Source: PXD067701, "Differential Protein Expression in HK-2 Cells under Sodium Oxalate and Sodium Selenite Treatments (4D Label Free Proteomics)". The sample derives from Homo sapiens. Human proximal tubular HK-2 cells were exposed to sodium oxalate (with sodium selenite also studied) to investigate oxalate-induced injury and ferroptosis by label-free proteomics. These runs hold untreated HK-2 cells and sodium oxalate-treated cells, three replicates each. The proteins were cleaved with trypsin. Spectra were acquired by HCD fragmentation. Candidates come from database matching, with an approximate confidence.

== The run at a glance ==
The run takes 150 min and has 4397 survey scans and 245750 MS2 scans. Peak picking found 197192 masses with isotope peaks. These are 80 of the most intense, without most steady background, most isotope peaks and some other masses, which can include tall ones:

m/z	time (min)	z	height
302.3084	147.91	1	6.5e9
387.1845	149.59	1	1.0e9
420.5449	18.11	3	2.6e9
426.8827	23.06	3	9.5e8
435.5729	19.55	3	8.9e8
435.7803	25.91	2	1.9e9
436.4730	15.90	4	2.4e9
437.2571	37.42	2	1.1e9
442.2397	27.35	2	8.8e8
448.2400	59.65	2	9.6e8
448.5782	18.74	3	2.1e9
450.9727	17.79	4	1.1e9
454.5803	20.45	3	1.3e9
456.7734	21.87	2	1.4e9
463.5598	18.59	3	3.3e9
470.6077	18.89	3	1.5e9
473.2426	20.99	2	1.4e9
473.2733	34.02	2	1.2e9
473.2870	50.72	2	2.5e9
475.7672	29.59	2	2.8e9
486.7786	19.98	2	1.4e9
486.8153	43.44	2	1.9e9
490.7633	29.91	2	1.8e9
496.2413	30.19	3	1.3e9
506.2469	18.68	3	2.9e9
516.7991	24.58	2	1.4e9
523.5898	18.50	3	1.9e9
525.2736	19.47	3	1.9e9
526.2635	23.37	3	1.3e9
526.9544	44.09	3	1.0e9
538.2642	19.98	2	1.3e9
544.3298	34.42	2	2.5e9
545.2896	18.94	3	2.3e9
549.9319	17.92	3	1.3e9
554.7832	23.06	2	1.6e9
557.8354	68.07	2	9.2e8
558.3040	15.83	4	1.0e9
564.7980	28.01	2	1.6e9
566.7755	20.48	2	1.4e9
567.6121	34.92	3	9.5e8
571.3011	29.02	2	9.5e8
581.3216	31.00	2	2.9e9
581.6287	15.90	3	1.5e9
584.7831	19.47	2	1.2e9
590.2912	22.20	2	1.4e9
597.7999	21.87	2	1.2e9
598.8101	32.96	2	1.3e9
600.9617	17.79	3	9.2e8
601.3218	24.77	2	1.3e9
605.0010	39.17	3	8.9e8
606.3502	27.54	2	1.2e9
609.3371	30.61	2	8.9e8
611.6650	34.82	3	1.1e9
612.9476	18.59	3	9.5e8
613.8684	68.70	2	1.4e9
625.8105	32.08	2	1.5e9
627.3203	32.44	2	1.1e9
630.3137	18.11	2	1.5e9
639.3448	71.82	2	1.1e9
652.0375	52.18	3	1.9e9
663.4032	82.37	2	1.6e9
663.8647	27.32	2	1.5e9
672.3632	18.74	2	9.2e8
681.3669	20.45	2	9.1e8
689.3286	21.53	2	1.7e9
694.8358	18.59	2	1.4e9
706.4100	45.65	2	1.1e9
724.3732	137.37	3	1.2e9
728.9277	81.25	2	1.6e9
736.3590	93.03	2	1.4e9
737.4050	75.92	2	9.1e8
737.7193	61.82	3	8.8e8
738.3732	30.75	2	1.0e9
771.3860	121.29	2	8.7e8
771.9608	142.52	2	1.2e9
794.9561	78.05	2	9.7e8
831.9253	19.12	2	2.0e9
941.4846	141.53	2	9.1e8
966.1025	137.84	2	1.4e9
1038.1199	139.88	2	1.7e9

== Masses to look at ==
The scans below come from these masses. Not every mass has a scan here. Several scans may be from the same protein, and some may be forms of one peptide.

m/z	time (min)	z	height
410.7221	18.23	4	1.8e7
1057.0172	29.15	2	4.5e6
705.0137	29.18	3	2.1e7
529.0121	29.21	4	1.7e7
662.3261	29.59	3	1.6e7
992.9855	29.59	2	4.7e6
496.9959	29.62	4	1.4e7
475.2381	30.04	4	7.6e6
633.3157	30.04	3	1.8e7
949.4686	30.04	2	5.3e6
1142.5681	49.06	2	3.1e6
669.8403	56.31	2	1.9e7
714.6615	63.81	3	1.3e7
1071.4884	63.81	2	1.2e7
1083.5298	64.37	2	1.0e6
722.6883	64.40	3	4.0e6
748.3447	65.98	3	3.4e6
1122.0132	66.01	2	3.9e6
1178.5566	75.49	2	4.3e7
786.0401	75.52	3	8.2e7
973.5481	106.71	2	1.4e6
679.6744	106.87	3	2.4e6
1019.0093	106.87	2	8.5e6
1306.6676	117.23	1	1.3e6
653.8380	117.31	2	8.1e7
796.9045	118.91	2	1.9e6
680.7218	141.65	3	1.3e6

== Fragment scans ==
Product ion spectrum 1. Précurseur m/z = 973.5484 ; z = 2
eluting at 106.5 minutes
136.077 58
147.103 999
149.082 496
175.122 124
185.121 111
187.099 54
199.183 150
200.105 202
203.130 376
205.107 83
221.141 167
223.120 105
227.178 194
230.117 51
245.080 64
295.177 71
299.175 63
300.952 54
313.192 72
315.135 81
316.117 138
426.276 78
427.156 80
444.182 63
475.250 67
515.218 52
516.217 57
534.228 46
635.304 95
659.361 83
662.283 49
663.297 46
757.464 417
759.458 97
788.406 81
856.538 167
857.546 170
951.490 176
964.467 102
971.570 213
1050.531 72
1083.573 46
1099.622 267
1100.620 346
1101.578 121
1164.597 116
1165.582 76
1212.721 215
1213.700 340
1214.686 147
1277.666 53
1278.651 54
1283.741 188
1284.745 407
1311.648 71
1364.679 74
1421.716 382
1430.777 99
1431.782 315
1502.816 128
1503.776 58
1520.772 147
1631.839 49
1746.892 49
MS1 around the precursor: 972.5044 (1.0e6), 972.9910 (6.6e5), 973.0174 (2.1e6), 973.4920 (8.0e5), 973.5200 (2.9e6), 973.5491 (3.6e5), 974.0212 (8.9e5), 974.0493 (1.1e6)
Proposed peptides: unassigned

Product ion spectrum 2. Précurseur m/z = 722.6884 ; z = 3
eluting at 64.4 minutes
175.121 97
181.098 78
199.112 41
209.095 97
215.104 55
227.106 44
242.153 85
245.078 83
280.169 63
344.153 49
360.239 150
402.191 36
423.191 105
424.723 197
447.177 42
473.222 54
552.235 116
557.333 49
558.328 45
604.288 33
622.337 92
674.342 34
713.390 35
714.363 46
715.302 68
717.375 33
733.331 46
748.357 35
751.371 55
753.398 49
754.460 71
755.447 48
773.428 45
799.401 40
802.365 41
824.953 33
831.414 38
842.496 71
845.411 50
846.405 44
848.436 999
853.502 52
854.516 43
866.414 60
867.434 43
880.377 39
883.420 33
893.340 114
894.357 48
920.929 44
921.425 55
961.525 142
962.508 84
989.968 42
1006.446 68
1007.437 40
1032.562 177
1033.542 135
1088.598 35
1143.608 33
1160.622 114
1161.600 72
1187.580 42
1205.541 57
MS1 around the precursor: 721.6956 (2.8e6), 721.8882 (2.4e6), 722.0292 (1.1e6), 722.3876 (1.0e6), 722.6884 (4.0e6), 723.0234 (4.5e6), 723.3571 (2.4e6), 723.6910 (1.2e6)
Proposed peptides:
1. EPVDEYC(cam)IQALPEFDGKR (0.99)
Ion assignments:
175.121 97 = y1
181.098 78 = unassigned
199.112 41 = a2
209.095 97 = b2-H2O
215.104 55 = int VD
227.106 44 = b2
242.153 85 = int IQ
245.078 83 = int DE
280.169 63 = unassigned
344.153 49 = unassigned
360.239 150 = y3
402.191 36 = unassigned
423.191 105 = b4-H2O
424.723 197 = y7++
447.177 42 = unassigned
473.222 54 = int C(cam)IQA
552.235 116 = b5-H2O
557.333 49 = unassigned
558.328 45 = unassigned
604.288 33 = unassigned
622.337 92 = y5
674.342 34 = unassigned
713.390 35 = unassigned
714.363 46 = unassigned
715.302 68 = b6-H2O
717.375 33 = y12++
733.331 46 = unassigned
748.357 35 = unassigned
751.371 55 = y6
753.398 49 = unassigned
754.460 71 = unassigned
755.447 48 = unassigned
773.428 45 = unassigned
799.401 40 = unassigned
802.365 41 = unassigned
824.953 33 = unassigned
831.414 38 = y7-NH3
842.496 71 = unassigned
845.411 50 = unassigned
846.405 44 = unassigned
848.436 999 = y7
853.502 52 = unassigned
854.516 43 = unassigned
866.414 60 = unassigned
867.434 43 = unassigned
880.377 39 = unassigned
883.420 33 = unassigned
893.340 114 = b7
894.357 48 = unassigned
920.929 44 = y15++
921.425 55 = y15++ M+1
961.525 142 = y8
962.508 84 = unassigned
989.968 42 = unassigned
1006.446 68 = b8
1007.437 40 = unassigned
1032.562 177 = y9
1033.542 135 = unassigned
1088.598 35 = unassigned
1143.608 33 = y10-NH3
1160.622 114 = y10
1161.600 72 = unassigned
1187.580 42 = unassigned
1205.541 57 = b10

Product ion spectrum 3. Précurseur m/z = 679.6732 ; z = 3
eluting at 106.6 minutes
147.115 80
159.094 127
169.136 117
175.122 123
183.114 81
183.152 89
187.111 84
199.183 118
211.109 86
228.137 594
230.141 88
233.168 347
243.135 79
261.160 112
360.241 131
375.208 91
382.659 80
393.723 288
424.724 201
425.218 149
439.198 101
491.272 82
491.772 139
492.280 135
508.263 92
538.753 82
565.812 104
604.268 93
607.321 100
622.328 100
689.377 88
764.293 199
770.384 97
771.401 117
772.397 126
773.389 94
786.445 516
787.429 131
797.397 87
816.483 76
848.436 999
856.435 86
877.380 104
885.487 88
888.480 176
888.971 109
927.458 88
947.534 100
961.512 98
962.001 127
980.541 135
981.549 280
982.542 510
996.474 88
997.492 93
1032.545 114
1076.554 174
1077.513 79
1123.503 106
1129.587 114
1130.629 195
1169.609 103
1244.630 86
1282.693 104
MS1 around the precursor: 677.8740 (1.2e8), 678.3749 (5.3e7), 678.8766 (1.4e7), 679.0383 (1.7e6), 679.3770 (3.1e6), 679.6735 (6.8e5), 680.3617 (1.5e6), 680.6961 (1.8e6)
Compared with scan 2, the neutral mass is about 129.05 Da lighter. Recurring here: that scan's y1, y3, y5, y7, y7++, y8 and y9. Moved by the same mass: that scan's b7 to 764.293 (b6 here).
Proposed peptides:
1. PVDEYC(cam)IQALPEFDGKR (0.99)
Ion assignments:
147.115 80 = unassigned
159.094 127 = unassigned
169.136 117 = a2
175.122 123 = y1
183.114 81 = unassigned
183.152 89 = unassigned
187.111 84 = unassigned
199.183 118 = unassigned
211.109 86 = unassigned
228.137 594 = unassigned
230.141 88 = unassigned
233.168 347 = unassigned
243.135 79 = unassigned
261.160 112 = unassigned
360.241 131 = y3
375.208 91 = unassigned
382.659 80 = unassigned
393.723 288 = unassigned
424.724 201 = y7++
425.218 149 = unassigned
439.198 101 = unassigned
491.272 82 = unassigned
491.772 139 = unassigned
492.280 135 = unassigned
508.263 92 = y9-NH3++
538.753 82 = unassigned
565.812 104 = unassigned
604.268 93 = b5
607.321 100 = unassigned
622.328 100 = y5
689.377 88 = unassigned
764.293 199 = b6
770.384 97 = unassigned
771.401 117 = unassigned
772.397 126 = unassigned
773.389 94 = unassigned
786.445 516 = unassigned
787.429 131 = unassigned
797.397 87 = unassigned
816.483 76 = unassigned
848.436 999 = y7
856.435 86 = unassigned
877.380 104 = b7
885.487 88 = unassigned
888.480 176 = unassigned
888.971 109 = unassigned
927.458 88 = unassigned
947.534 100 = unassigned
961.512 98 = y8
962.001 127 = unassigned
980.541 135 = unassigned
981.549 280 = unassigned
982.542 510 = unassigned
996.474 88 = unassigned
997.492 93 = unassigned
1032.545 114 = y9
1076.554 174 = unassigned
1077.513 79 = unassigned
1123.503 106 = unassigned
1129.587 114 = unassigned
1130.629 195 = unassigned
1169.609 103 = unassigned
1244.630 86 = unassigned
1282.693 104 = unassigned

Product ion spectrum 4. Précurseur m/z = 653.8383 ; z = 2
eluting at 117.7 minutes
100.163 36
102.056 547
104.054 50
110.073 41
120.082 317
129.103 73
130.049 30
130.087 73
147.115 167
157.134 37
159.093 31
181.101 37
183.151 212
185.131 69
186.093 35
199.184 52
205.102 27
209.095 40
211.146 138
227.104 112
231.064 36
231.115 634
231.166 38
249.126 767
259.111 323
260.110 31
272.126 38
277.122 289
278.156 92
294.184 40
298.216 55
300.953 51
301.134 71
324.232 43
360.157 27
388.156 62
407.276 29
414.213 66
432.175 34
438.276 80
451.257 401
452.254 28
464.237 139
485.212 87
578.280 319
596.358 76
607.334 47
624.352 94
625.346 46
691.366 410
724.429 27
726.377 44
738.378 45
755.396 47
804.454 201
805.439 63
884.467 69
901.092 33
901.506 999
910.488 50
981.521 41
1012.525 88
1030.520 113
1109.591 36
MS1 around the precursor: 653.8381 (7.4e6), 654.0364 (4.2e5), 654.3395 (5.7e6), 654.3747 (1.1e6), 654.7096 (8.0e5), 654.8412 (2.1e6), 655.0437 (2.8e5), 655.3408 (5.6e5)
Proposed peptides:
1. EFEPLLNWMK (0.99)
Ion assignments:
100.163 36 = unassigned
102.056 547 = a1
104.054 50 = imm(M)
110.073 41 = unassigned
120.082 317 = imm(F)
129.103 73 = y1-H2O
130.049 30 = unassigned
130.087 73 = y1-NH3
147.115 167 = y1
157.134 37 = unassigned
159.093 31 = imm(W)
181.101 37 = unassigned
183.151 212 = int PL-CO
185.131 69 = unassigned
186.093 35 = unassigned
199.184 52 = unassigned
205.102 27 = unassigned
209.095 40 = int EP-H2O
211.146 138 = int PL
227.104 112 = int EP
231.064 36 = unassigned
231.115 634 = unassigned
231.166 38 = unassigned
249.126 767 = a2
259.111 323 = b2-H2O
260.110 31 = unassigned
272.126 38 = unassigned
277.122 289 = b2
278.156 92 = y2
294.184 40 = unassigned
298.216 55 = unassigned
300.953 51 = unassigned
301.134 71 = int NW
324.232 43 = int PLL
360.157 27 = unassigned
388.156 62 = b3-H2O
407.276 29 = unassigned
414.213 66 = unassigned
432.175 34 = int NWM
438.276 80 = int PLLN
451.257 401 = y7++
452.254 28 = unassigned
464.237 139 = y3
485.212 87 = b4-H2O
578.280 319 = y4
596.358 76 = unassigned
607.334 47 = unassigned
624.352 94 = unassigned
625.346 46 = unassigned
691.366 410 = y5
724.429 27 = unassigned
726.377 44 = unassigned
738.378 45 = unassigned
755.396 47 = int PLLNWM
804.454 201 = y6
805.439 63 = unassigned
884.467 69 = unassigned
901.092 33 = unassigned
901.506 999 = y7
910.488 50 = unassigned
981.521 41 = unassigned
1012.525 88 = unassigned
1030.520 113 = unassigned
1109.591 36 = unassigned

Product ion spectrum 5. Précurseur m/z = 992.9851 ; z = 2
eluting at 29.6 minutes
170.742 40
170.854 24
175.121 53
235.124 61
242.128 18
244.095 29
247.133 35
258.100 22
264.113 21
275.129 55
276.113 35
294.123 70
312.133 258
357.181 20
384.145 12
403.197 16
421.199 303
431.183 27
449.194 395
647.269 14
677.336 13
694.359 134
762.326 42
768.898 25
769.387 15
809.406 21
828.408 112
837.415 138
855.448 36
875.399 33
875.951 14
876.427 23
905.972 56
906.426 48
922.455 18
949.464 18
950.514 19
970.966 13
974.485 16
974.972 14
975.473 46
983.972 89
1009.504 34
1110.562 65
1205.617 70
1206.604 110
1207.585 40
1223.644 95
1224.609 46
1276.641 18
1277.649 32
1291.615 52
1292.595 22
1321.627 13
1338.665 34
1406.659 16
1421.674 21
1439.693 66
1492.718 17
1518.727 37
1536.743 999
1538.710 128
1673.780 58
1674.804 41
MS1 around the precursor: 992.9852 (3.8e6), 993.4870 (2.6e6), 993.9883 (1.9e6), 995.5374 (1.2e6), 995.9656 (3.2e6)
Proposed peptides:
1. SSHHPTDITSLDQYVER (0.99)
Ion assignments:
170.742 40 = unassigned
170.854 24 = unassigned
175.121 53 = y1
235.124 61 = unassigned
242.128 18 = unassigned
244.095 29 = int DQ
247.133 35 = int HH-CO
258.100 22 = unassigned
264.113 21 = unassigned
275.129 55 = int HH
276.113 35 = unassigned
294.123 70 = b3-H2O
312.133 258 = b3
357.181 20 = int LDQ
384.145 12 = unassigned
403.197 16 = unassigned
421.199 303 = a4
431.183 27 = b4-H2O
449.194 395 = b4
647.269 14 = unassigned
677.336 13 = y5-NH3
694.359 134 = y5
762.326 42 = b7
768.898 25 = y13++
769.387 15 = unassigned
809.406 21 = unassigned
828.408 112 = y14-H2O++
837.415 138 = y14++
855.448 36 = unassigned
875.399 33 = b8
875.951 14 = unassigned
876.427 23 = unassigned
905.972 56 = unassigned
906.426 48 = unassigned
922.455 18 = y7
949.464 18 = y16++
950.514 19 = unassigned
970.966 13 = unassigned
974.485 16 = unassigned
974.972 14 = unassigned
975.473 46 = unassigned
983.972 89 = prec-H2O++
1009.504 34 = y8
1110.562 65 = y9
1205.617 70 = y10-H2O
1206.604 110 = y10-NH3
1207.585 40 = unassigned
1223.644 95 = y10
1224.609 46 = unassigned
1276.641 18 = unassigned
1277.649 32 = unassigned
1291.615 52 = b12
1292.595 22 = unassigned
1321.627 13 = y11-NH3
1338.665 34 = y11
1406.659 16 = unassigned
1421.674 21 = y12-H2O
1439.693 66 = y12
1492.718 17 = unassigned
1518.727 37 = y13-H2O
1536.743 999 = y13
1538.710 128 = unassigned
1673.780 58 = unassigned
1674.804 41 = unassigned

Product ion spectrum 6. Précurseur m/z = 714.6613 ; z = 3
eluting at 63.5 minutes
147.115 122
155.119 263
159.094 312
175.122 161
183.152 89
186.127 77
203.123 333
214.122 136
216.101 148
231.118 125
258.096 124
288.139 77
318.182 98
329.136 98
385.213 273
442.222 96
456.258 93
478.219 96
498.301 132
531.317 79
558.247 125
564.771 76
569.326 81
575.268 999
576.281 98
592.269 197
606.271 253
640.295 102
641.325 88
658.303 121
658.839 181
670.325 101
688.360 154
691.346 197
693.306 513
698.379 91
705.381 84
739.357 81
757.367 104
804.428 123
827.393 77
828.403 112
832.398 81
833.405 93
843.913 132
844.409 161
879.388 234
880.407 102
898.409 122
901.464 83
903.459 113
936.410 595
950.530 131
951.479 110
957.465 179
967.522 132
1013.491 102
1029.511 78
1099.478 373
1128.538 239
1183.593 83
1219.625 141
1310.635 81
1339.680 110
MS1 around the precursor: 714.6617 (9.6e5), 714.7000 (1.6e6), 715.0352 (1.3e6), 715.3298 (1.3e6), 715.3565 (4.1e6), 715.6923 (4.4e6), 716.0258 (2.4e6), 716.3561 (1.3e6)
Proposed peptides:
1. ESPC(cam)ALVASQYGWSGNMER (0.90)
Ion assignments:
147.115 122 = unassigned
155.119 263 = unassigned
159.094 312 = imm(W)
175.122 161 = y1
183.152 89 = unassigned
186.127 77 = unassigned
203.123 333 = unassigned
214.122 136 = unassigned
216.101 148 = unassigned
231.118 125 = unassigned
258.096 124 = unassigned
288.139 77 = unassigned
318.182 98 = unassigned
329.136 98 = unassigned
385.213 273 = unassigned
442.222 96 = unassigned
456.258 93 = unassigned
478.219 96 = unassigned
498.301 132 = unassigned
531.317 79 = unassigned
558.247 125 = unassigned
564.771 76 = unassigned
569.326 81 = unassigned
575.268 999 = unassigned
576.281 98 = unassigned
592.269 197 = unassigned
606.271 253 = y5
640.295 102 = unassigned
641.325 88 = unassigned
658.303 121 = b6
658.839 181 = unassigned
670.325 101 = unassigned
688.360 154 = unassigned
691.346 197 = unassigned
693.306 513 = y6
698.379 91 = unassigned
705.381 84 = unassigned
739.357 81 = b7-H2O
757.367 104 = b7
804.428 123 = unassigned
827.393 77 = unassigned
828.403 112 = b8
832.398 81 = unassigned
833.405 93 = unassigned
843.913 132 = unassigned
844.409 161 = unassigned
879.388 234 = y7
880.407 102 = unassigned
898.409 122 = unassigned
901.464 83 = unassigned
903.459 113 = unassigned
936.410 595 = y8
950.530 131 = unassigned
951.479 110 = unassigned
957.465 179 = unassigned
967.522 132 = unassigned
1013.491 102 = unassigned
1029.511 78 = unassigned
1099.478 373 = y9
1128.538 239 = unassigned
1183.593 83 = unassigned
1219.625 141 = unassigned
1310.635 81 = unassigned
1339.680 110 = unassigned

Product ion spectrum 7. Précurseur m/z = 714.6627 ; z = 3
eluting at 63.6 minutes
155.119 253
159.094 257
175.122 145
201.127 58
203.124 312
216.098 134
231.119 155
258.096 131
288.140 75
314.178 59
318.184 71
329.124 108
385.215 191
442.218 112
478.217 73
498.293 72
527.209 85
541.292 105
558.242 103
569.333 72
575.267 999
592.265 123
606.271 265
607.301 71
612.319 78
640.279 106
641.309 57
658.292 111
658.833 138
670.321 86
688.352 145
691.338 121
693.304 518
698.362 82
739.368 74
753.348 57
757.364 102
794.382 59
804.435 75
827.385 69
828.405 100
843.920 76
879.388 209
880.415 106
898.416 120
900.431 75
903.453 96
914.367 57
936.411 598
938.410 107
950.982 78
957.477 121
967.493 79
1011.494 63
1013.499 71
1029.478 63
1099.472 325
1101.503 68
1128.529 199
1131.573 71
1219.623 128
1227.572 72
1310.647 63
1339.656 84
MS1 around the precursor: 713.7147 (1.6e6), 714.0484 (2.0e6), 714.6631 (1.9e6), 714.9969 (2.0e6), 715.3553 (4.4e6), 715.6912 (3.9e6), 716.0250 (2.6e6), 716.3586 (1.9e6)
Same precursor as scan 6 and at about the same time. Shared peaks include that scan's b7, b8, y1, y5, y6, y7, y8 and y9.
Proposed peptides:
1. ESPC(cam)ALVASQYGWSGNMER (0.99)
Ion assignments:
155.119 253 = unassigned
159.094 257 = imm(W)
175.122 145 = y1
201.127 58 = unassigned
203.124 312 = unassigned
216.098 134 = unassigned
231.119 155 = unassigned
258.096 131 = unassigned
288.140 75 = unassigned
314.178 59 = unassigned
318.184 71 = unassigned
329.124 108 = unassigned
385.215 191 = unassigned
442.218 112 = int PC(cam)AL
478.217 73 = unassigned
498.293 72 = unassigned
527.209 85 = unassigned
541.292 105 = unassigned
558.242 103 = unassigned
569.333 72 = unassigned
575.267 999 = unassigned
592.265 123 = unassigned
606.271 265 = y5
607.301 71 = unassigned
612.319 78 = unassigned
640.279 106 = b6-H2O
641.309 57 = unassigned
658.292 111 = b6
658.833 138 = unassigned
670.321 86 = unassigned
688.352 145 = unassigned
691.338 121 = unassigned
693.304 518 = y6
698.362 82 = unassigned
739.368 74 = unassigned
753.348 57 = unassigned
757.364 102 = b7
794.382 59 = unassigned
804.435 75 = unassigned
827.385 69 = unassigned
828.405 100 = b8
843.920 76 = unassigned
879.388 209 = y7
880.415 106 = unassigned
898.416 120 = unassigned
900.431 75 = unassigned
903.453 96 = unassigned
914.367 57 = unassigned
936.411 598 = y8
938.410 107 = unassigned
950.982 78 = unassigned
957.477 121 = unassigned
967.493 79 = unassigned
1011.494 63 = unassigned
1013.499 71 = unassigned
1029.478 63 = unassigned
1099.472 325 = y9
1101.503 68 = unassigned
1128.529 199 = unassigned
1131.573 71 = unassigned
1219.623 128 = unassigned
1227.572 72 = unassigned
1310.647 63 = unassigned
1339.656 84 = unassigned

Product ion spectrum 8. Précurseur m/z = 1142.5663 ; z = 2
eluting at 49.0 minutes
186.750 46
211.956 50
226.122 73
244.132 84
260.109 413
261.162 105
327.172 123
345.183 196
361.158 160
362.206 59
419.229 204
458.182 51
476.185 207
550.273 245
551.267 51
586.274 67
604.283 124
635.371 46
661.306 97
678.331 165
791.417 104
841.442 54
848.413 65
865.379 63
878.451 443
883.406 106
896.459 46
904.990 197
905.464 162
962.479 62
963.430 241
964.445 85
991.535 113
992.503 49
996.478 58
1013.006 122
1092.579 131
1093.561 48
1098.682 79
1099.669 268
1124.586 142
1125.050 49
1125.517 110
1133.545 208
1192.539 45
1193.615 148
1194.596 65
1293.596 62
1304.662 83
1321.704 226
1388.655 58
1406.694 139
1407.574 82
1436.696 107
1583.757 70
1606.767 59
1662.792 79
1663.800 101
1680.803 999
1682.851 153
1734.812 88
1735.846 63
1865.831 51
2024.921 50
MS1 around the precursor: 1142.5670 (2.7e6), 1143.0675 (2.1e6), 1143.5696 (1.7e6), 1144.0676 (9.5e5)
Proposed peptides:
1. MQTDKPFDQTTISLQMGTNK (0.99)
Ion assignments:
186.750 46 = unassigned
211.956 50 = unassigned
226.122 73 = unassigned
244.132 84 = y2-NH3
260.109 413 = b2
261.162 105 = y2
327.172 123 = unassigned
345.183 196 = y3-NH3
361.158 160 = b3
362.206 59 = y3
419.229 204 = y4
458.182 51 = b4-H2O
476.185 207 = b4
550.273 245 = y5
551.267 51 = unassigned
586.274 67 = b5-H2O
604.283 124 = b5
635.371 46 = unassigned
661.306 97 = y6-NH3
678.331 165 = y6
791.417 104 = y7
841.442 54 = unassigned
848.413 65 = b7
865.379 63 = unassigned
878.451 443 = y8
883.406 106 = unassigned
896.459 46 = y16-NH3++
904.990 197 = unassigned
905.464 162 = unassigned
962.479 62 = y17++
963.430 241 = b8
964.445 85 = unassigned
991.535 113 = y9
992.503 49 = unassigned
996.478 58 = unassigned
1013.006 122 = y18++
1092.579 131 = y10
1093.561 48 = unassigned
1098.682 79 = unassigned
1099.669 268 = unassigned
1124.586 142 = unassigned
1125.050 49 = unassigned
1125.517 110 = unassigned
1133.545 208 = prec-H2O++
1192.539 45 = b10
1193.615 148 = y11
1194.596 65 = unassigned
1293.596 62 = b11
1304.662 83 = y12-NH3
1321.704 226 = y12
1388.655 58 = b12-H2O
1406.694 139 = b12
1407.574 82 = unassigned
1436.696 107 = y13
1583.757 70 = y14
1606.767 59 = b14
1662.792 79 = y15-H2O
1663.800 101 = y15-NH3
1680.803 999 = y15
1682.851 153 = unassigned
1734.812 88 = b15
1735.846 63 = unassigned
1865.831 51 = unassigned
2024.921 50 = unassigned

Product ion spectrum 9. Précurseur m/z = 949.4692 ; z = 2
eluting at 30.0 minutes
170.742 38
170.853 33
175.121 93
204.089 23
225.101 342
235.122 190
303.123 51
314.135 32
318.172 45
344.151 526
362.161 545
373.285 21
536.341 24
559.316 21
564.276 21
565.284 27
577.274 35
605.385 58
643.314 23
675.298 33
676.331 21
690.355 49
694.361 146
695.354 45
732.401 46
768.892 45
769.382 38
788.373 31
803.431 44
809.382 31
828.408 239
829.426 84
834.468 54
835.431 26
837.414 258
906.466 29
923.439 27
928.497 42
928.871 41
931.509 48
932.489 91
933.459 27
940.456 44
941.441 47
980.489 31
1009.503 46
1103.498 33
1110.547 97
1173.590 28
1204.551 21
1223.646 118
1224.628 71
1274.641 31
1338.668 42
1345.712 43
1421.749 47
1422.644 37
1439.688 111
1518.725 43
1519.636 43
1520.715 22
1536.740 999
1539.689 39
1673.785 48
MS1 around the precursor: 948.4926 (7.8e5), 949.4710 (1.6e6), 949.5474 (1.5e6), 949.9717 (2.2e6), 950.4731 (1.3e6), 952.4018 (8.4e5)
Against scan 5, this peptide measures about 87.03 Da lighter. Shared peaks include that scan's y8, y9, y10, y11, y12, y13, y13++ and y14++. Moved by the same mass: that scan's b3 to 225.101 (b2 here), b4 to 362.161 (b3 here), b7 to 675.298 (b6 here), b8 to 788.373 (b7 here).
Proposed peptides:
1. SHHPTDITSLDQYVER (0.99)
Ion assignments:
170.742 38 = unassigned
170.853 33 = unassigned
175.121 93 = y1
204.089 23 = unassigned
225.101 342 = b2
235.122 190 = int HP
303.123 51 = unassigned
314.135 32 = int PTD
318.172 45 = unassigned
344.151 526 = b3-H2O
362.161 545 = b3
373.285 21 = unassigned
536.341 24 = unassigned
559.316 21 = unassigned
564.276 21 = unassigned
565.284 27 = unassigned
577.274 35 = unassigned
605.385 58 = unassigned
643.314 23 = unassigned
675.298 33 = b6
676.331 21 = y5-H2O
690.355 49 = unassigned
694.361 146 = y5
695.354 45 = unassigned
732.401 46 = unassigned
768.892 45 = y13++
769.382 38 = unassigned
788.373 31 = b7
803.431 44 = unassigned
809.382 31 = y6
828.408 239 = y14-H2O++
829.426 84 = unassigned
834.468 54 = unassigned
835.431 26 = unassigned
837.414 258 = y14++
906.466 29 = unassigned
923.439 27 = unassigned
928.497 42 = unassigned
928.871 41 = unassigned
931.509 48 = unassigned
932.489 91 = unassigned
933.459 27 = unassigned
940.456 44 = prec-H2O++
941.441 47 = unassigned
980.489 31 = unassigned
1009.503 46 = y8
1103.498 33 = unassigned
1110.547 97 = y9
1173.590 28 = unassigned
1204.551 21 = b11
1223.646 118 = y10
1224.628 71 = unassigned
1274.641 31 = unassigned
1338.668 42 = y11
1345.712 43 = unassigned
1421.749 47 = unassigned
1422.644 37 = unassigned
1439.688 111 = y12
1518.725 43 = y13-H2O
1519.636 43 = unassigned
1520.715 22 = unassigned
1536.740 999 = y13
1539.689 39 = unassigned
1673.785 48 = y14

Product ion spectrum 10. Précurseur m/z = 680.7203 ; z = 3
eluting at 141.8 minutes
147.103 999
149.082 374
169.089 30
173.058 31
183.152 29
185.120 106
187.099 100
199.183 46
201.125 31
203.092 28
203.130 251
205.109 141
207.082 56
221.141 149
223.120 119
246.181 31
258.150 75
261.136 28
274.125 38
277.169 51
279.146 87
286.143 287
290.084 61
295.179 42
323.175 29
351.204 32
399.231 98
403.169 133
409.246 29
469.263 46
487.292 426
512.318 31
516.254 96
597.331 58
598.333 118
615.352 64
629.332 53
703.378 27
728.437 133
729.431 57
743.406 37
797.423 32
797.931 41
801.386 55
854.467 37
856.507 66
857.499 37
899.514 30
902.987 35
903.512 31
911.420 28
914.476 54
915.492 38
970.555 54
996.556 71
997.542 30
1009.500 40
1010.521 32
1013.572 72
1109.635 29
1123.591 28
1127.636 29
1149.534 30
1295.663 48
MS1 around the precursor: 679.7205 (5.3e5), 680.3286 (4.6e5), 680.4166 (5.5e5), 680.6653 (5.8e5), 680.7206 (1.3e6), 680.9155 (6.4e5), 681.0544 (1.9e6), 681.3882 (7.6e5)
Proposed peptides:
1. DGIILC(cam)ELINK(carb)LQPGSVK (0.90)
Ion assignments:
147.103 999 = unassigned
149.082 374 = unassigned
169.089 30 = unassigned
173.058 31 = b2
183.152 29 = unassigned
185.120 106 = unassigned
187.099 100 = unassigned
199.183 46 = unassigned
201.125 31 = unassigned
203.092 28 = unassigned
203.130 251 = unassigned
205.109 141 = unassigned
207.082 56 = unassigned
221.141 149 = unassigned
223.120 119 = unassigned
246.181 31 = y2
258.150 75 = a3
261.136 28 = unassigned
274.125 38 = unassigned
277.169 51 = unassigned
279.146 87 = unassigned
286.143 287 = b3
290.084 61 = unassigned
295.179 42 = unassigned
323.175 29 = unassigned
351.204 32 = unassigned
399.231 98 = b4
403.169 133 = int LC(cam)E
409.246 29 = unassigned
469.263 46 = unassigned
487.292 426 = y5
512.318 31 = b5
516.254 96 = int ILC(cam)E
597.331 58 = y6-H2O
598.333 118 = y6-NH3
615.352 64 = y6
629.332 53 = unassigned
703.378 27 = unassigned
728.437 133 = y7
729.431 57 = unassigned
743.406 37 = unassigned
797.423 32 = unassigned
797.931 41 = unassigned
801.386 55 = b7
854.467 37 = b15++
856.507 66 = unassigned
857.499 37 = unassigned
899.514 30 = unassigned
902.987 35 = unassigned
903.512 31 = unassigned
911.420 28 = unassigned
914.476 54 = b8
915.492 38 = unassigned
970.555 54 = unassigned
996.556 71 = y9-NH3
997.542 30 = unassigned
1009.500 40 = unassigned
1010.521 32 = unassigned
1013.572 72 = y9
1109.635 29 = y10-NH3
1123.591 28 = b10-H2O
1127.636 29 = unassigned
1149.534 30 = unassigned
1295.663 48 = b11-NH3

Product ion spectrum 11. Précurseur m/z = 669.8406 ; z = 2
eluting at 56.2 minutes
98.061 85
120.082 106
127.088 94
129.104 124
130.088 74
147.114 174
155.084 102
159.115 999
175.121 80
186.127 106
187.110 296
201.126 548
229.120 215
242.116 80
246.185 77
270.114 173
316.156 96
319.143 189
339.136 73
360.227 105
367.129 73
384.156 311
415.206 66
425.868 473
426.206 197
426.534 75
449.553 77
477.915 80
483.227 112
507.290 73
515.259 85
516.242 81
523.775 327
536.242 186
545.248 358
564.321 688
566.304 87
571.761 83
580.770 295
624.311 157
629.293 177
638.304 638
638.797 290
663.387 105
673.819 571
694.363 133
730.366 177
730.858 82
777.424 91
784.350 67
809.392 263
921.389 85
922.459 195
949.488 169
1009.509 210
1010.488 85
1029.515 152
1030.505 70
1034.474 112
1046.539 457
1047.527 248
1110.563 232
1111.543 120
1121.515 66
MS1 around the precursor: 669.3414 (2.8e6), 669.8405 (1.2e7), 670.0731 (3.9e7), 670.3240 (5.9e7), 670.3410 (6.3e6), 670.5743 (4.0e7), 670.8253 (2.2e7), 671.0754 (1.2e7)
Compared with scan 9, this peptide measures about 559.26 Da lighter. Shared peaks include that scan's y1, y5, y6, y8 and y9. Moved by the same mass: scan 9's b7 to 229.120 (b2 here).
Proposed peptides:
1. DITSLDQYVER (0.95)
Ion assignments:
98.061 85 = unassigned
120.082 106 = unassigned
127.088 94 = unassigned
129.104 124 = unassigned
130.088 74 = unassigned
147.114 174 = unassigned
155.084 102 = unassigned
159.115 999 = unassigned
175.121 80 = y1
186.127 106 = unassigned
187.110 296 = unassigned
201.126 548 = a2
229.120 215 = b2
242.116 80 = unassigned
246.185 77 = unassigned
270.114 173 = unassigned
316.156 96 = unassigned
319.143 189 = unassigned
339.136 73 = unassigned
360.227 105 = unassigned
367.129 73 = unassigned
384.156 311 = unassigned
415.206 66 = unassigned
425.868 473 = unassigned
426.206 197 = unassigned
426.534 75 = unassigned
449.553 77 = unassigned
477.915 80 = unassigned
483.227 112 = unassigned
507.290 73 = unassigned
515.259 85 = unassigned
516.242 81 = unassigned
523.775 327 = unassigned
536.242 186 = unassigned
545.248 358 = unassigned
564.321 688 = unassigned
566.304 87 = y4
571.761 83 = unassigned
580.770 295 = unassigned
624.311 157 = unassigned
629.293 177 = unassigned
638.304 638 = unassigned
638.797 290 = unassigned
663.387 105 = unassigned
673.819 571 = unassigned
694.363 133 = y5
730.366 177 = unassigned
730.858 82 = unassigned
777.424 91 = unassigned
784.350 67 = unassigned
809.392 263 = y6
921.389 85 = unassigned
922.459 195 = y7
949.488 169 = unassigned
1009.509 210 = y8
1010.488 85 = unassigned
1029.515 152 = unassigned
1030.505 70 = unassigned
1034.474 112 = unassigned
1046.539 457 = unassigned
1047.527 248 = unassigned
1110.563 232 = y9
1111.543 120 = unassigned
1121.515 66 = unassigned

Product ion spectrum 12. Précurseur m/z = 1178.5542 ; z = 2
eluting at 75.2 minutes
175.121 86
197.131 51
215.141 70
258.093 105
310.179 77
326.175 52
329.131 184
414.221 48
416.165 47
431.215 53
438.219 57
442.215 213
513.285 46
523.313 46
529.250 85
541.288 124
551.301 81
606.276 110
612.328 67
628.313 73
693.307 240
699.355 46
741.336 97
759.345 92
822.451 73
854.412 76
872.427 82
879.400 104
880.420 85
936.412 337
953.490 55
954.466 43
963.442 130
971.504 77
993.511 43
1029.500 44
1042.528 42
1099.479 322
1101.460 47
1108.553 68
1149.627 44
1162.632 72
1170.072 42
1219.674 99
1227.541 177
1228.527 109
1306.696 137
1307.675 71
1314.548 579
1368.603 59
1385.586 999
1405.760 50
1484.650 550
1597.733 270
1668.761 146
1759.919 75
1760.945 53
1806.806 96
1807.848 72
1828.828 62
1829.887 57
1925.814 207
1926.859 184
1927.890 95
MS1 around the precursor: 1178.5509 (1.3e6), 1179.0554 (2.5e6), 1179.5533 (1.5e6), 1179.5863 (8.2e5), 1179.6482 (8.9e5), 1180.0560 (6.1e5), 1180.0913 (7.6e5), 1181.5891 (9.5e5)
Relative to scan 7, the neutral mass is about 214.13 Da heavier. Shared peaks include scan 7's y1, y5, y6, y7, y8 and y9. Moved by the same mass: that scan's b6 to 872.427 (b8 here), b7 to 971.504 (b9 here), b8 to 1042.528 (b10 here).
Proposed peptides:
1. LTESPC(cam)ALVASQYGWSGNMER (0.99)
Ion assignments:
175.121 86 = y1
197.131 51 = b2-H2O
215.141 70 = b2
258.093 105 = int PC(cam)
310.179 77 = unassigned
326.175 52 = b3-H2O
329.131 184 = int PC(cam)A
414.221 48 = unassigned
416.165 47 = int SPC(cam)A
431.215 53 = b4
438.219 57 = unassigned
442.215 213 = int PC(cam)AL
513.285 46 = unassigned
523.313 46 = unassigned
529.250 85 = unassigned
541.288 124 = int PC(cam)ALV
551.301 81 = unassigned
606.276 110 = y5
612.328 67 = int PC(cam)ALVA
628.313 73 = unassigned
693.307 240 = y6
699.355 46 = unassigned
741.336 97 = b7-H2O
759.345 92 = b7
822.451 73 = unassigned
854.412 76 = b8-H2O
872.427 82 = b8
879.400 104 = y7
880.420 85 = unassigned
936.412 337 = y8
953.490 55 = b9-H2O
954.466 43 = unassigned
963.442 130 = y17++
971.504 77 = b9
993.511 43 = unassigned
1029.500 44 = unassigned
1042.528 42 = b10
1099.479 322 = y9
1101.460 47 = unassigned
1108.553 68 = unassigned
1149.627 44 = unassigned
1162.632 72 = unassigned
1170.072 42 = unassigned
1219.674 99 = unassigned
1227.541 177 = y10
1228.527 109 = unassigned
1306.696 137 = unassigned
1307.675 71 = unassigned
1314.548 579 = y11
1368.603 59 = y12-NH3
1385.586 999 = y12
1405.760 50 = unassigned
1484.650 550 = y13
1597.733 270 = y14
1668.761 146 = y15
1759.919 75 = unassigned
1760.945 53 = unassigned
1806.806 96 = unassigned
1807.848 72 = b17
1828.828 62 = y16
1829.887 57 = unassigned
1925.814 207 = unassigned
1926.859 184 = unassigned
1927.890 95 = unassigned

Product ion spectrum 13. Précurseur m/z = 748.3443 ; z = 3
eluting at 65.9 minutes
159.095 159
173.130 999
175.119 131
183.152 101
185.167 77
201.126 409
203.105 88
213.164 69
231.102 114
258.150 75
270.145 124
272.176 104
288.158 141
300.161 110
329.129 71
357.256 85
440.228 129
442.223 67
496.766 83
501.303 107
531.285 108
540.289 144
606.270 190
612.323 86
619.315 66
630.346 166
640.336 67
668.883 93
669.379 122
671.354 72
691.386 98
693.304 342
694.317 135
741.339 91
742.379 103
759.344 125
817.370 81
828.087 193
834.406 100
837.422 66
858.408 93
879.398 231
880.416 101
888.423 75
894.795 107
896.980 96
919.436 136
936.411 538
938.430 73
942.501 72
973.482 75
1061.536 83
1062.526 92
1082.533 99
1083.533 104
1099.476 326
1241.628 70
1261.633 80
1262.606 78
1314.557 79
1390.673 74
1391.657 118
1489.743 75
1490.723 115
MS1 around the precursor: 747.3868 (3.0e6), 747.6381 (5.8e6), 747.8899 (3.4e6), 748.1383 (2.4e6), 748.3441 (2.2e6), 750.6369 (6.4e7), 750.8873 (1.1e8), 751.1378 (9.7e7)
Against scan 7, this peptide measures about 101.04 Da heavier. The peaks in common include that scan's y1, y5, y6, y7, y8 and y9. Moved by the same mass: scan 7's b6 to 759.344 (b7 here), b7 to 858.408 (b8 here).
Proposed peptides:
1. TESPC(cam)ALVASQYGWSGNMER (0.90)
Ion assignments:
159.095 159 = imm(W)
173.130 999 = unassigned
175.119 131 = y1
183.152 101 = unassigned
185.167 77 = unassigned
201.126 409 = unassigned
203.105 88 = a2
213.164 69 = unassigned
231.102 114 = b2
258.150 75 = unassigned
270.145 124 = unassigned
272.176 104 = unassigned
288.158 141 = unassigned
300.161 110 = unassigned
329.129 71 = int PC(cam)A
357.256 85 = unassigned
440.228 129 = unassigned
442.223 67 = unassigned
496.766 83 = unassigned
501.303 107 = unassigned
531.285 108 = unassigned
540.289 144 = unassigned
606.270 190 = y5
612.323 86 = int PC(cam)ALVA
619.315 66 = unassigned
630.346 166 = unassigned
640.336 67 = unassigned
668.883 93 = unassigned
669.379 122 = unassigned
671.354 72 = unassigned
691.386 98 = unassigned
693.304 342 = y6
694.317 135 = unassigned
741.339 91 = b7-H2O
742.379 103 = unassigned
759.344 125 = b7
817.370 81 = unassigned
828.087 193 = unassigned
834.406 100 = unassigned
837.422 66 = unassigned
858.408 93 = b8
879.398 231 = y7
880.416 101 = unassigned
888.423 75 = unassigned
894.795 107 = unassigned
896.980 96 = unassigned
919.436 136 = unassigned
936.411 538 = y8
938.430 73 = unassigned
942.501 72 = unassigned
973.482 75 = unassigned
1061.536 83 = unassigned
1062.526 92 = unassigned
1082.533 99 = unassigned
1083.533 104 = unassigned
1099.476 326 = y9
1241.628 70 = unassigned
1261.633 80 = unassigned
1262.606 78 = unassigned
1314.557 79 = y11
1390.673 74 = unassigned
1391.657 118 = unassigned
1489.743 75 = unassigned
1490.723 115 = unassigned

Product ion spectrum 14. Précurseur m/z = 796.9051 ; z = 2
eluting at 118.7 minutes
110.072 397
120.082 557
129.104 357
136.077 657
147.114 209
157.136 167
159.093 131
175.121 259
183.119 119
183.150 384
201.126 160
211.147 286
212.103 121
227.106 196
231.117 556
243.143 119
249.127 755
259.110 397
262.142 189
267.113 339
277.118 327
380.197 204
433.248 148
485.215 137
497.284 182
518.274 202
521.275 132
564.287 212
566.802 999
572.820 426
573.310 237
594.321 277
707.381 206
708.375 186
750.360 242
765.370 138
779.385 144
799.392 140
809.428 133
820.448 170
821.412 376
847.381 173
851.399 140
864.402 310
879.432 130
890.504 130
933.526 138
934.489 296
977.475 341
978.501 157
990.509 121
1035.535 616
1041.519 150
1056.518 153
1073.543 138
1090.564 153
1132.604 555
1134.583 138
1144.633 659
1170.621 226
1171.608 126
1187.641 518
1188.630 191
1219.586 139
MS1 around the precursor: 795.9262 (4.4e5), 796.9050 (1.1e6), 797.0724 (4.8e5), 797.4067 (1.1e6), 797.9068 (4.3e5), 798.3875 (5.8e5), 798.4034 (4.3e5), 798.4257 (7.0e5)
Against scan 4, this peptide measures about 286.13 Da heavier. Recurring here: scan 4's b2 and y1. Shifted by that mass: that scan's y2 to 564.287 (y4 here), y3 to 750.360 (y5 here), y4 to 864.402 (y6 here), y6 to 1090.564 (y8 here), y7 to 1187.641 (y9 here).
Proposed peptides:
1. EFEPLLNWMK(carb)DK (0.90)
Ion assignments:
110.072 397 = unassigned
120.082 557 = imm(F)
129.104 357 = y1-H2O
136.077 657 = unassigned
147.114 209 = y1
157.136 167 = unassigned
159.093 131 = imm(W)
175.121 259 = unassigned
183.119 119 = unassigned
183.150 384 = unassigned
201.126 160 = unassigned
211.147 286 = unassigned
212.103 121 = unassigned
227.106 196 = unassigned
231.117 556 = unassigned
243.143 119 = unassigned
249.127 755 = a2
259.110 397 = b2-H2O
262.142 189 = y2
267.113 339 = unassigned
277.118 327 = b2
380.197 204 = unassigned
433.248 148 = y3
485.215 137 = b4-H2O
497.284 182 = unassigned
518.274 202 = unassigned
521.275 132 = unassigned
564.287 212 = y4
566.802 999 = unassigned
572.820 426 = unassigned
573.310 237 = unassigned
594.321 277 = y9++
707.381 206 = unassigned
708.375 186 = unassigned
750.360 242 = y5
765.370 138 = unassigned
779.385 144 = unassigned
799.392 140 = unassigned
809.428 133 = unassigned
820.448 170 = unassigned
821.412 376 = unassigned
847.381 173 = y6-NH3
851.399 140 = unassigned
864.402 310 = y6
879.432 130 = unassigned
890.504 130 = unassigned
933.526 138 = unassigned
934.489 296 = unassigned
977.475 341 = y7
978.501 157 = unassigned
990.509 121 = unassigned
1035.535 616 = unassigned
1041.519 150 = unassigned
1056.518 153 = unassigned
1073.543 138 = y8-NH3
1090.564 153 = y8
1132.604 555 = unassigned
1134.583 138 = unassigned
1144.633 659 = unassigned
1170.621 226 = y9-NH3
1171.608 126 = unassigned
1187.641 518 = y9
1188.630 191 = unassigned
1219.586 139 = unassigned

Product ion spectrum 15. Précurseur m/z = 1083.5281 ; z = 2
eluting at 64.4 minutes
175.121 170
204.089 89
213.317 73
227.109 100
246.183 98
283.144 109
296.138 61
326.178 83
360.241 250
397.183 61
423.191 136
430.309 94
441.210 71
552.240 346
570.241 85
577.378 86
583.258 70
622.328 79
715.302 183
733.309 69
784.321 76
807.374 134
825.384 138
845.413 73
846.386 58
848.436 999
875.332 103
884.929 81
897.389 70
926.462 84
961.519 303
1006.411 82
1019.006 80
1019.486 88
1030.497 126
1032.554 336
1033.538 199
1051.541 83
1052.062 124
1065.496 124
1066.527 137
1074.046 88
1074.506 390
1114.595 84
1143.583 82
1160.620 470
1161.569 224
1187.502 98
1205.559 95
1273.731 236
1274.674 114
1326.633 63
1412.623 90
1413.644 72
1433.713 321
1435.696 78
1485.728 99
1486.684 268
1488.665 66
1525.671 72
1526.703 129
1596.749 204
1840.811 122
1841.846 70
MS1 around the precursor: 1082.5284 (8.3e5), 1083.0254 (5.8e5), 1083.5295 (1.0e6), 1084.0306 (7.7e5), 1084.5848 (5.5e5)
Same neutral mass as scan 2, at another charge and at about the same time. Recurring here: scan 2's y1, y3, y5, y7, y8, y9 and y10.
Proposed peptides:
1. EPVDEYC(cam)IQALPEFDGKR (0.99)
Ion assignments:
175.121 170 = y1
204.089 89 = unassigned
213.317 73 = unassigned
227.109 100 = unassigned
246.183 98 = unassigned
283.144 109 = unassigned
296.138 61 = unassigned
326.178 83 = b3
360.241 250 = y3
397.183 61 = unassigned
423.191 136 = b4-H2O
430.309 94 = unassigned
441.210 71 = b4
552.240 346 = b5-H2O
570.241 85 = b5
577.378 86 = unassigned
583.258 70 = unassigned
622.328 79 = y5
715.302 183 = b6-H2O
733.309 69 = b6
784.321 76 = unassigned
807.374 134 = unassigned
825.384 138 = unassigned
845.413 73 = unassigned
846.386 58 = unassigned
848.436 999 = y7
875.332 103 = b7-H2O
884.929 81 = unassigned
897.389 70 = unassigned
926.462 84 = unassigned
961.519 303 = y8
1006.411 82 = b8
1019.006 80 = y17++
1019.486 88 = unassigned
1030.497 126 = unassigned
1032.554 336 = y9
1033.538 199 = unassigned
1051.541 83 = unassigned
1052.062 124 = unassigned
1065.496 124 = unassigned
1066.527 137 = unassigned
1074.046 88 = unassigned
1074.506 390 = prec-H2O++
1114.595 84 = unassigned
1143.583 82 = y10-NH3
1160.620 470 = y10
1161.569 224 = unassigned
1187.502 98 = b10-H2O
1205.559 95 = unassigned
1273.731 236 = unassigned
1274.674 114 = unassigned
1326.633 63 = unassigned
1412.623 90 = unassigned
1413.644 72 = unassigned
1433.713 321 = y12
1435.696 78 = unassigned
1485.728 99 = unassigned
1486.684 268 = unassigned
1488.665 66 = unassigned
1525.671 72 = unassigned
1526.703 129 = b13-H2O
1596.749 204 = unassigned
1840.811 122 = unassigned
1841.846 70 = unassigned

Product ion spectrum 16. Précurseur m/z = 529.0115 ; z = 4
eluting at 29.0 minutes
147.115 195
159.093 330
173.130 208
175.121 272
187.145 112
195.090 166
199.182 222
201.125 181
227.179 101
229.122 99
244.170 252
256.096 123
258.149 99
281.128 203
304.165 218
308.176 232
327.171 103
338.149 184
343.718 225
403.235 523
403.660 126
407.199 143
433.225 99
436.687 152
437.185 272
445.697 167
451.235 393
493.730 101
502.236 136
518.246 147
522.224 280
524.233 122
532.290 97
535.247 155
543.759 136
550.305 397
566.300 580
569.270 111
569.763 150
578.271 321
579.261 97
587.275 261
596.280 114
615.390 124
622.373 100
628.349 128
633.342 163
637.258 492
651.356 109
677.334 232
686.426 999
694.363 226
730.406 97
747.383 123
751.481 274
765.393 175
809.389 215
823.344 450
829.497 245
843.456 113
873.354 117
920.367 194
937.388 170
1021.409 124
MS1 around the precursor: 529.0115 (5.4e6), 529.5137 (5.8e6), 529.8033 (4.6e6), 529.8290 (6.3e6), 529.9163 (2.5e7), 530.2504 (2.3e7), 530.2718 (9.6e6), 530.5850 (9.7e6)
Relative to scan 9, this peptide measures about 215.09 Da heavier. Shared peaks include that scan's y1, y5 and y6.
Proposed peptides:
1. QSSHHPTDITSLDQYVER (0.99)
Ion assignments:
147.115 195 = unassigned
159.093 330 = unassigned
173.130 208 = unassigned
175.121 272 = y1
187.145 112 = unassigned
195.090 166 = unassigned
199.182 222 = unassigned
201.125 181 = unassigned
227.179 101 = unassigned
229.122 99 = unassigned
244.170 252 = unassigned
256.096 123 = unassigned
258.149 99 = unassigned
281.128 203 = unassigned
304.165 218 = y2
308.176 232 = unassigned
327.171 103 = unassigned
338.149 184 = unassigned
343.718 225 = unassigned
403.235 523 = y3
403.660 126 = unassigned
407.199 143 = unassigned
433.225 99 = unassigned
436.687 152 = b8-H2O++
437.185 272 = b8-NH3++
445.697 167 = b8++
451.235 393 = unassigned
493.730 101 = b9-NH3++
502.236 136 = b9++
518.246 147 = unassigned
522.224 280 = unassigned
524.233 122 = unassigned
532.290 97 = unassigned
535.247 155 = unassigned
543.759 136 = b10-H2O++
550.305 397 = unassigned
566.300 580 = y4
569.270 111 = unassigned
569.763 150 = unassigned
578.271 321 = unassigned
579.261 97 = unassigned
587.275 261 = b11-H2O++
596.280 114 = b11++
615.390 124 = unassigned
622.373 100 = unassigned
628.349 128 = unassigned
633.342 163 = unassigned
637.258 492 = unassigned
651.356 109 = unassigned
677.334 232 = y5-NH3
686.426 999 = unassigned
694.363 226 = y5
730.406 97 = unassigned
747.383 123 = unassigned
751.481 274 = unassigned
765.393 175 = unassigned
809.389 215 = y6
823.344 450 = unassigned
829.497 245 = unassigned
843.456 113 = unassigned
873.354 117 = b8-NH3
920.367 194 = unassigned
937.388 170 = unassigned
1021.409 124 = unassigned

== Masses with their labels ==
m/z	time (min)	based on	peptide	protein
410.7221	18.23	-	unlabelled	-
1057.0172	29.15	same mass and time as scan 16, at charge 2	QSSHHPTDITSLDQYVER	HSP90B1
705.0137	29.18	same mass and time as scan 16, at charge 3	QSSHHPTDITSLDQYVER	HSP90B1
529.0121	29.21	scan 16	QSSHHPTDITSLDQYVER	HSP90B1
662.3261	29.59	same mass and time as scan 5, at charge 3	SSHHPTDITSLDQYVER	HSP90B1
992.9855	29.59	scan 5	SSHHPTDITSLDQYVER	HSP90B1
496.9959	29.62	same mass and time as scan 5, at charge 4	SSHHPTDITSLDQYVER	HSP90B1
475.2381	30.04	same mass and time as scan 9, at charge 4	SHHPTDITSLDQYVER	HSP90B1
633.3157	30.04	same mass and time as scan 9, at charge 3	SHHPTDITSLDQYVER	HSP90B1
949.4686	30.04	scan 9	SHHPTDITSLDQYVER	HSP90B1
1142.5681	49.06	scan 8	MQTDKPFDQTTISLQMGTNK	CNN3
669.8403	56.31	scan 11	DITSLDQYVER	HSP90B1
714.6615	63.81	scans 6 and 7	ESPC(cam)ALVASQYGWSGNMER	HSP90B1
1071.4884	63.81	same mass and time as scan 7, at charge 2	ESPC(cam)ALVASQYGWSGNMER	HSP90B1
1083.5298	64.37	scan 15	EPVDEYC(cam)IQALPEFDGKR	HSP90B1
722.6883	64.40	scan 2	EPVDEYC(cam)IQALPEFDGKR	HSP90B1
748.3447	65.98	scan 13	TESPC(cam)ALVASQYGWSGNMER	HSP90B1
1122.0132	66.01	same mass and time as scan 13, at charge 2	TESPC(cam)ALVASQYGWSGNMER	HSP90B1
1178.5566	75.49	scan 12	LTESPC(cam)ALVASQYGWSGNMER	HSP90B1
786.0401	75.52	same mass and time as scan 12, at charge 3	LTESPC(cam)ALVASQYGWSGNMER	HSP90B1
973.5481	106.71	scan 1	unlabelled	-
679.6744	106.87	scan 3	PVDEYC(cam)IQALPEFDGKR	HSP90B1
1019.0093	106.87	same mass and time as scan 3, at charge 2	PVDEYC(cam)IQALPEFDGKR	HSP90B1
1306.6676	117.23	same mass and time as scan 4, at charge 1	EFEPLLNWMK	HSP90B1
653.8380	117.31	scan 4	EFEPLLNWMK	HSP90B1
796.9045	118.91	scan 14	EFEPLLNWMK(carb)DK	HSP90B1
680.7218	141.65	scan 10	DGIILC(cam)ELINK(carb)LQPGSVK	CNN3

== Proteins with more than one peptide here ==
- Scans 2, 3, 4, 5, 6, 7, 9, 11, 12, 13, 14, 15 and 16: 11 peptides of Endoplasmin (HSP90B1, P14625). These scans cover residues 513-530, 570-587, 614-625 and 640-660 of its 803 residues.
- Scans 8 and 10: 2 peptides of Calponin-3 (CNN3, Q15417). These scans cover residues 54-71 and 193-212 of its 329 residues.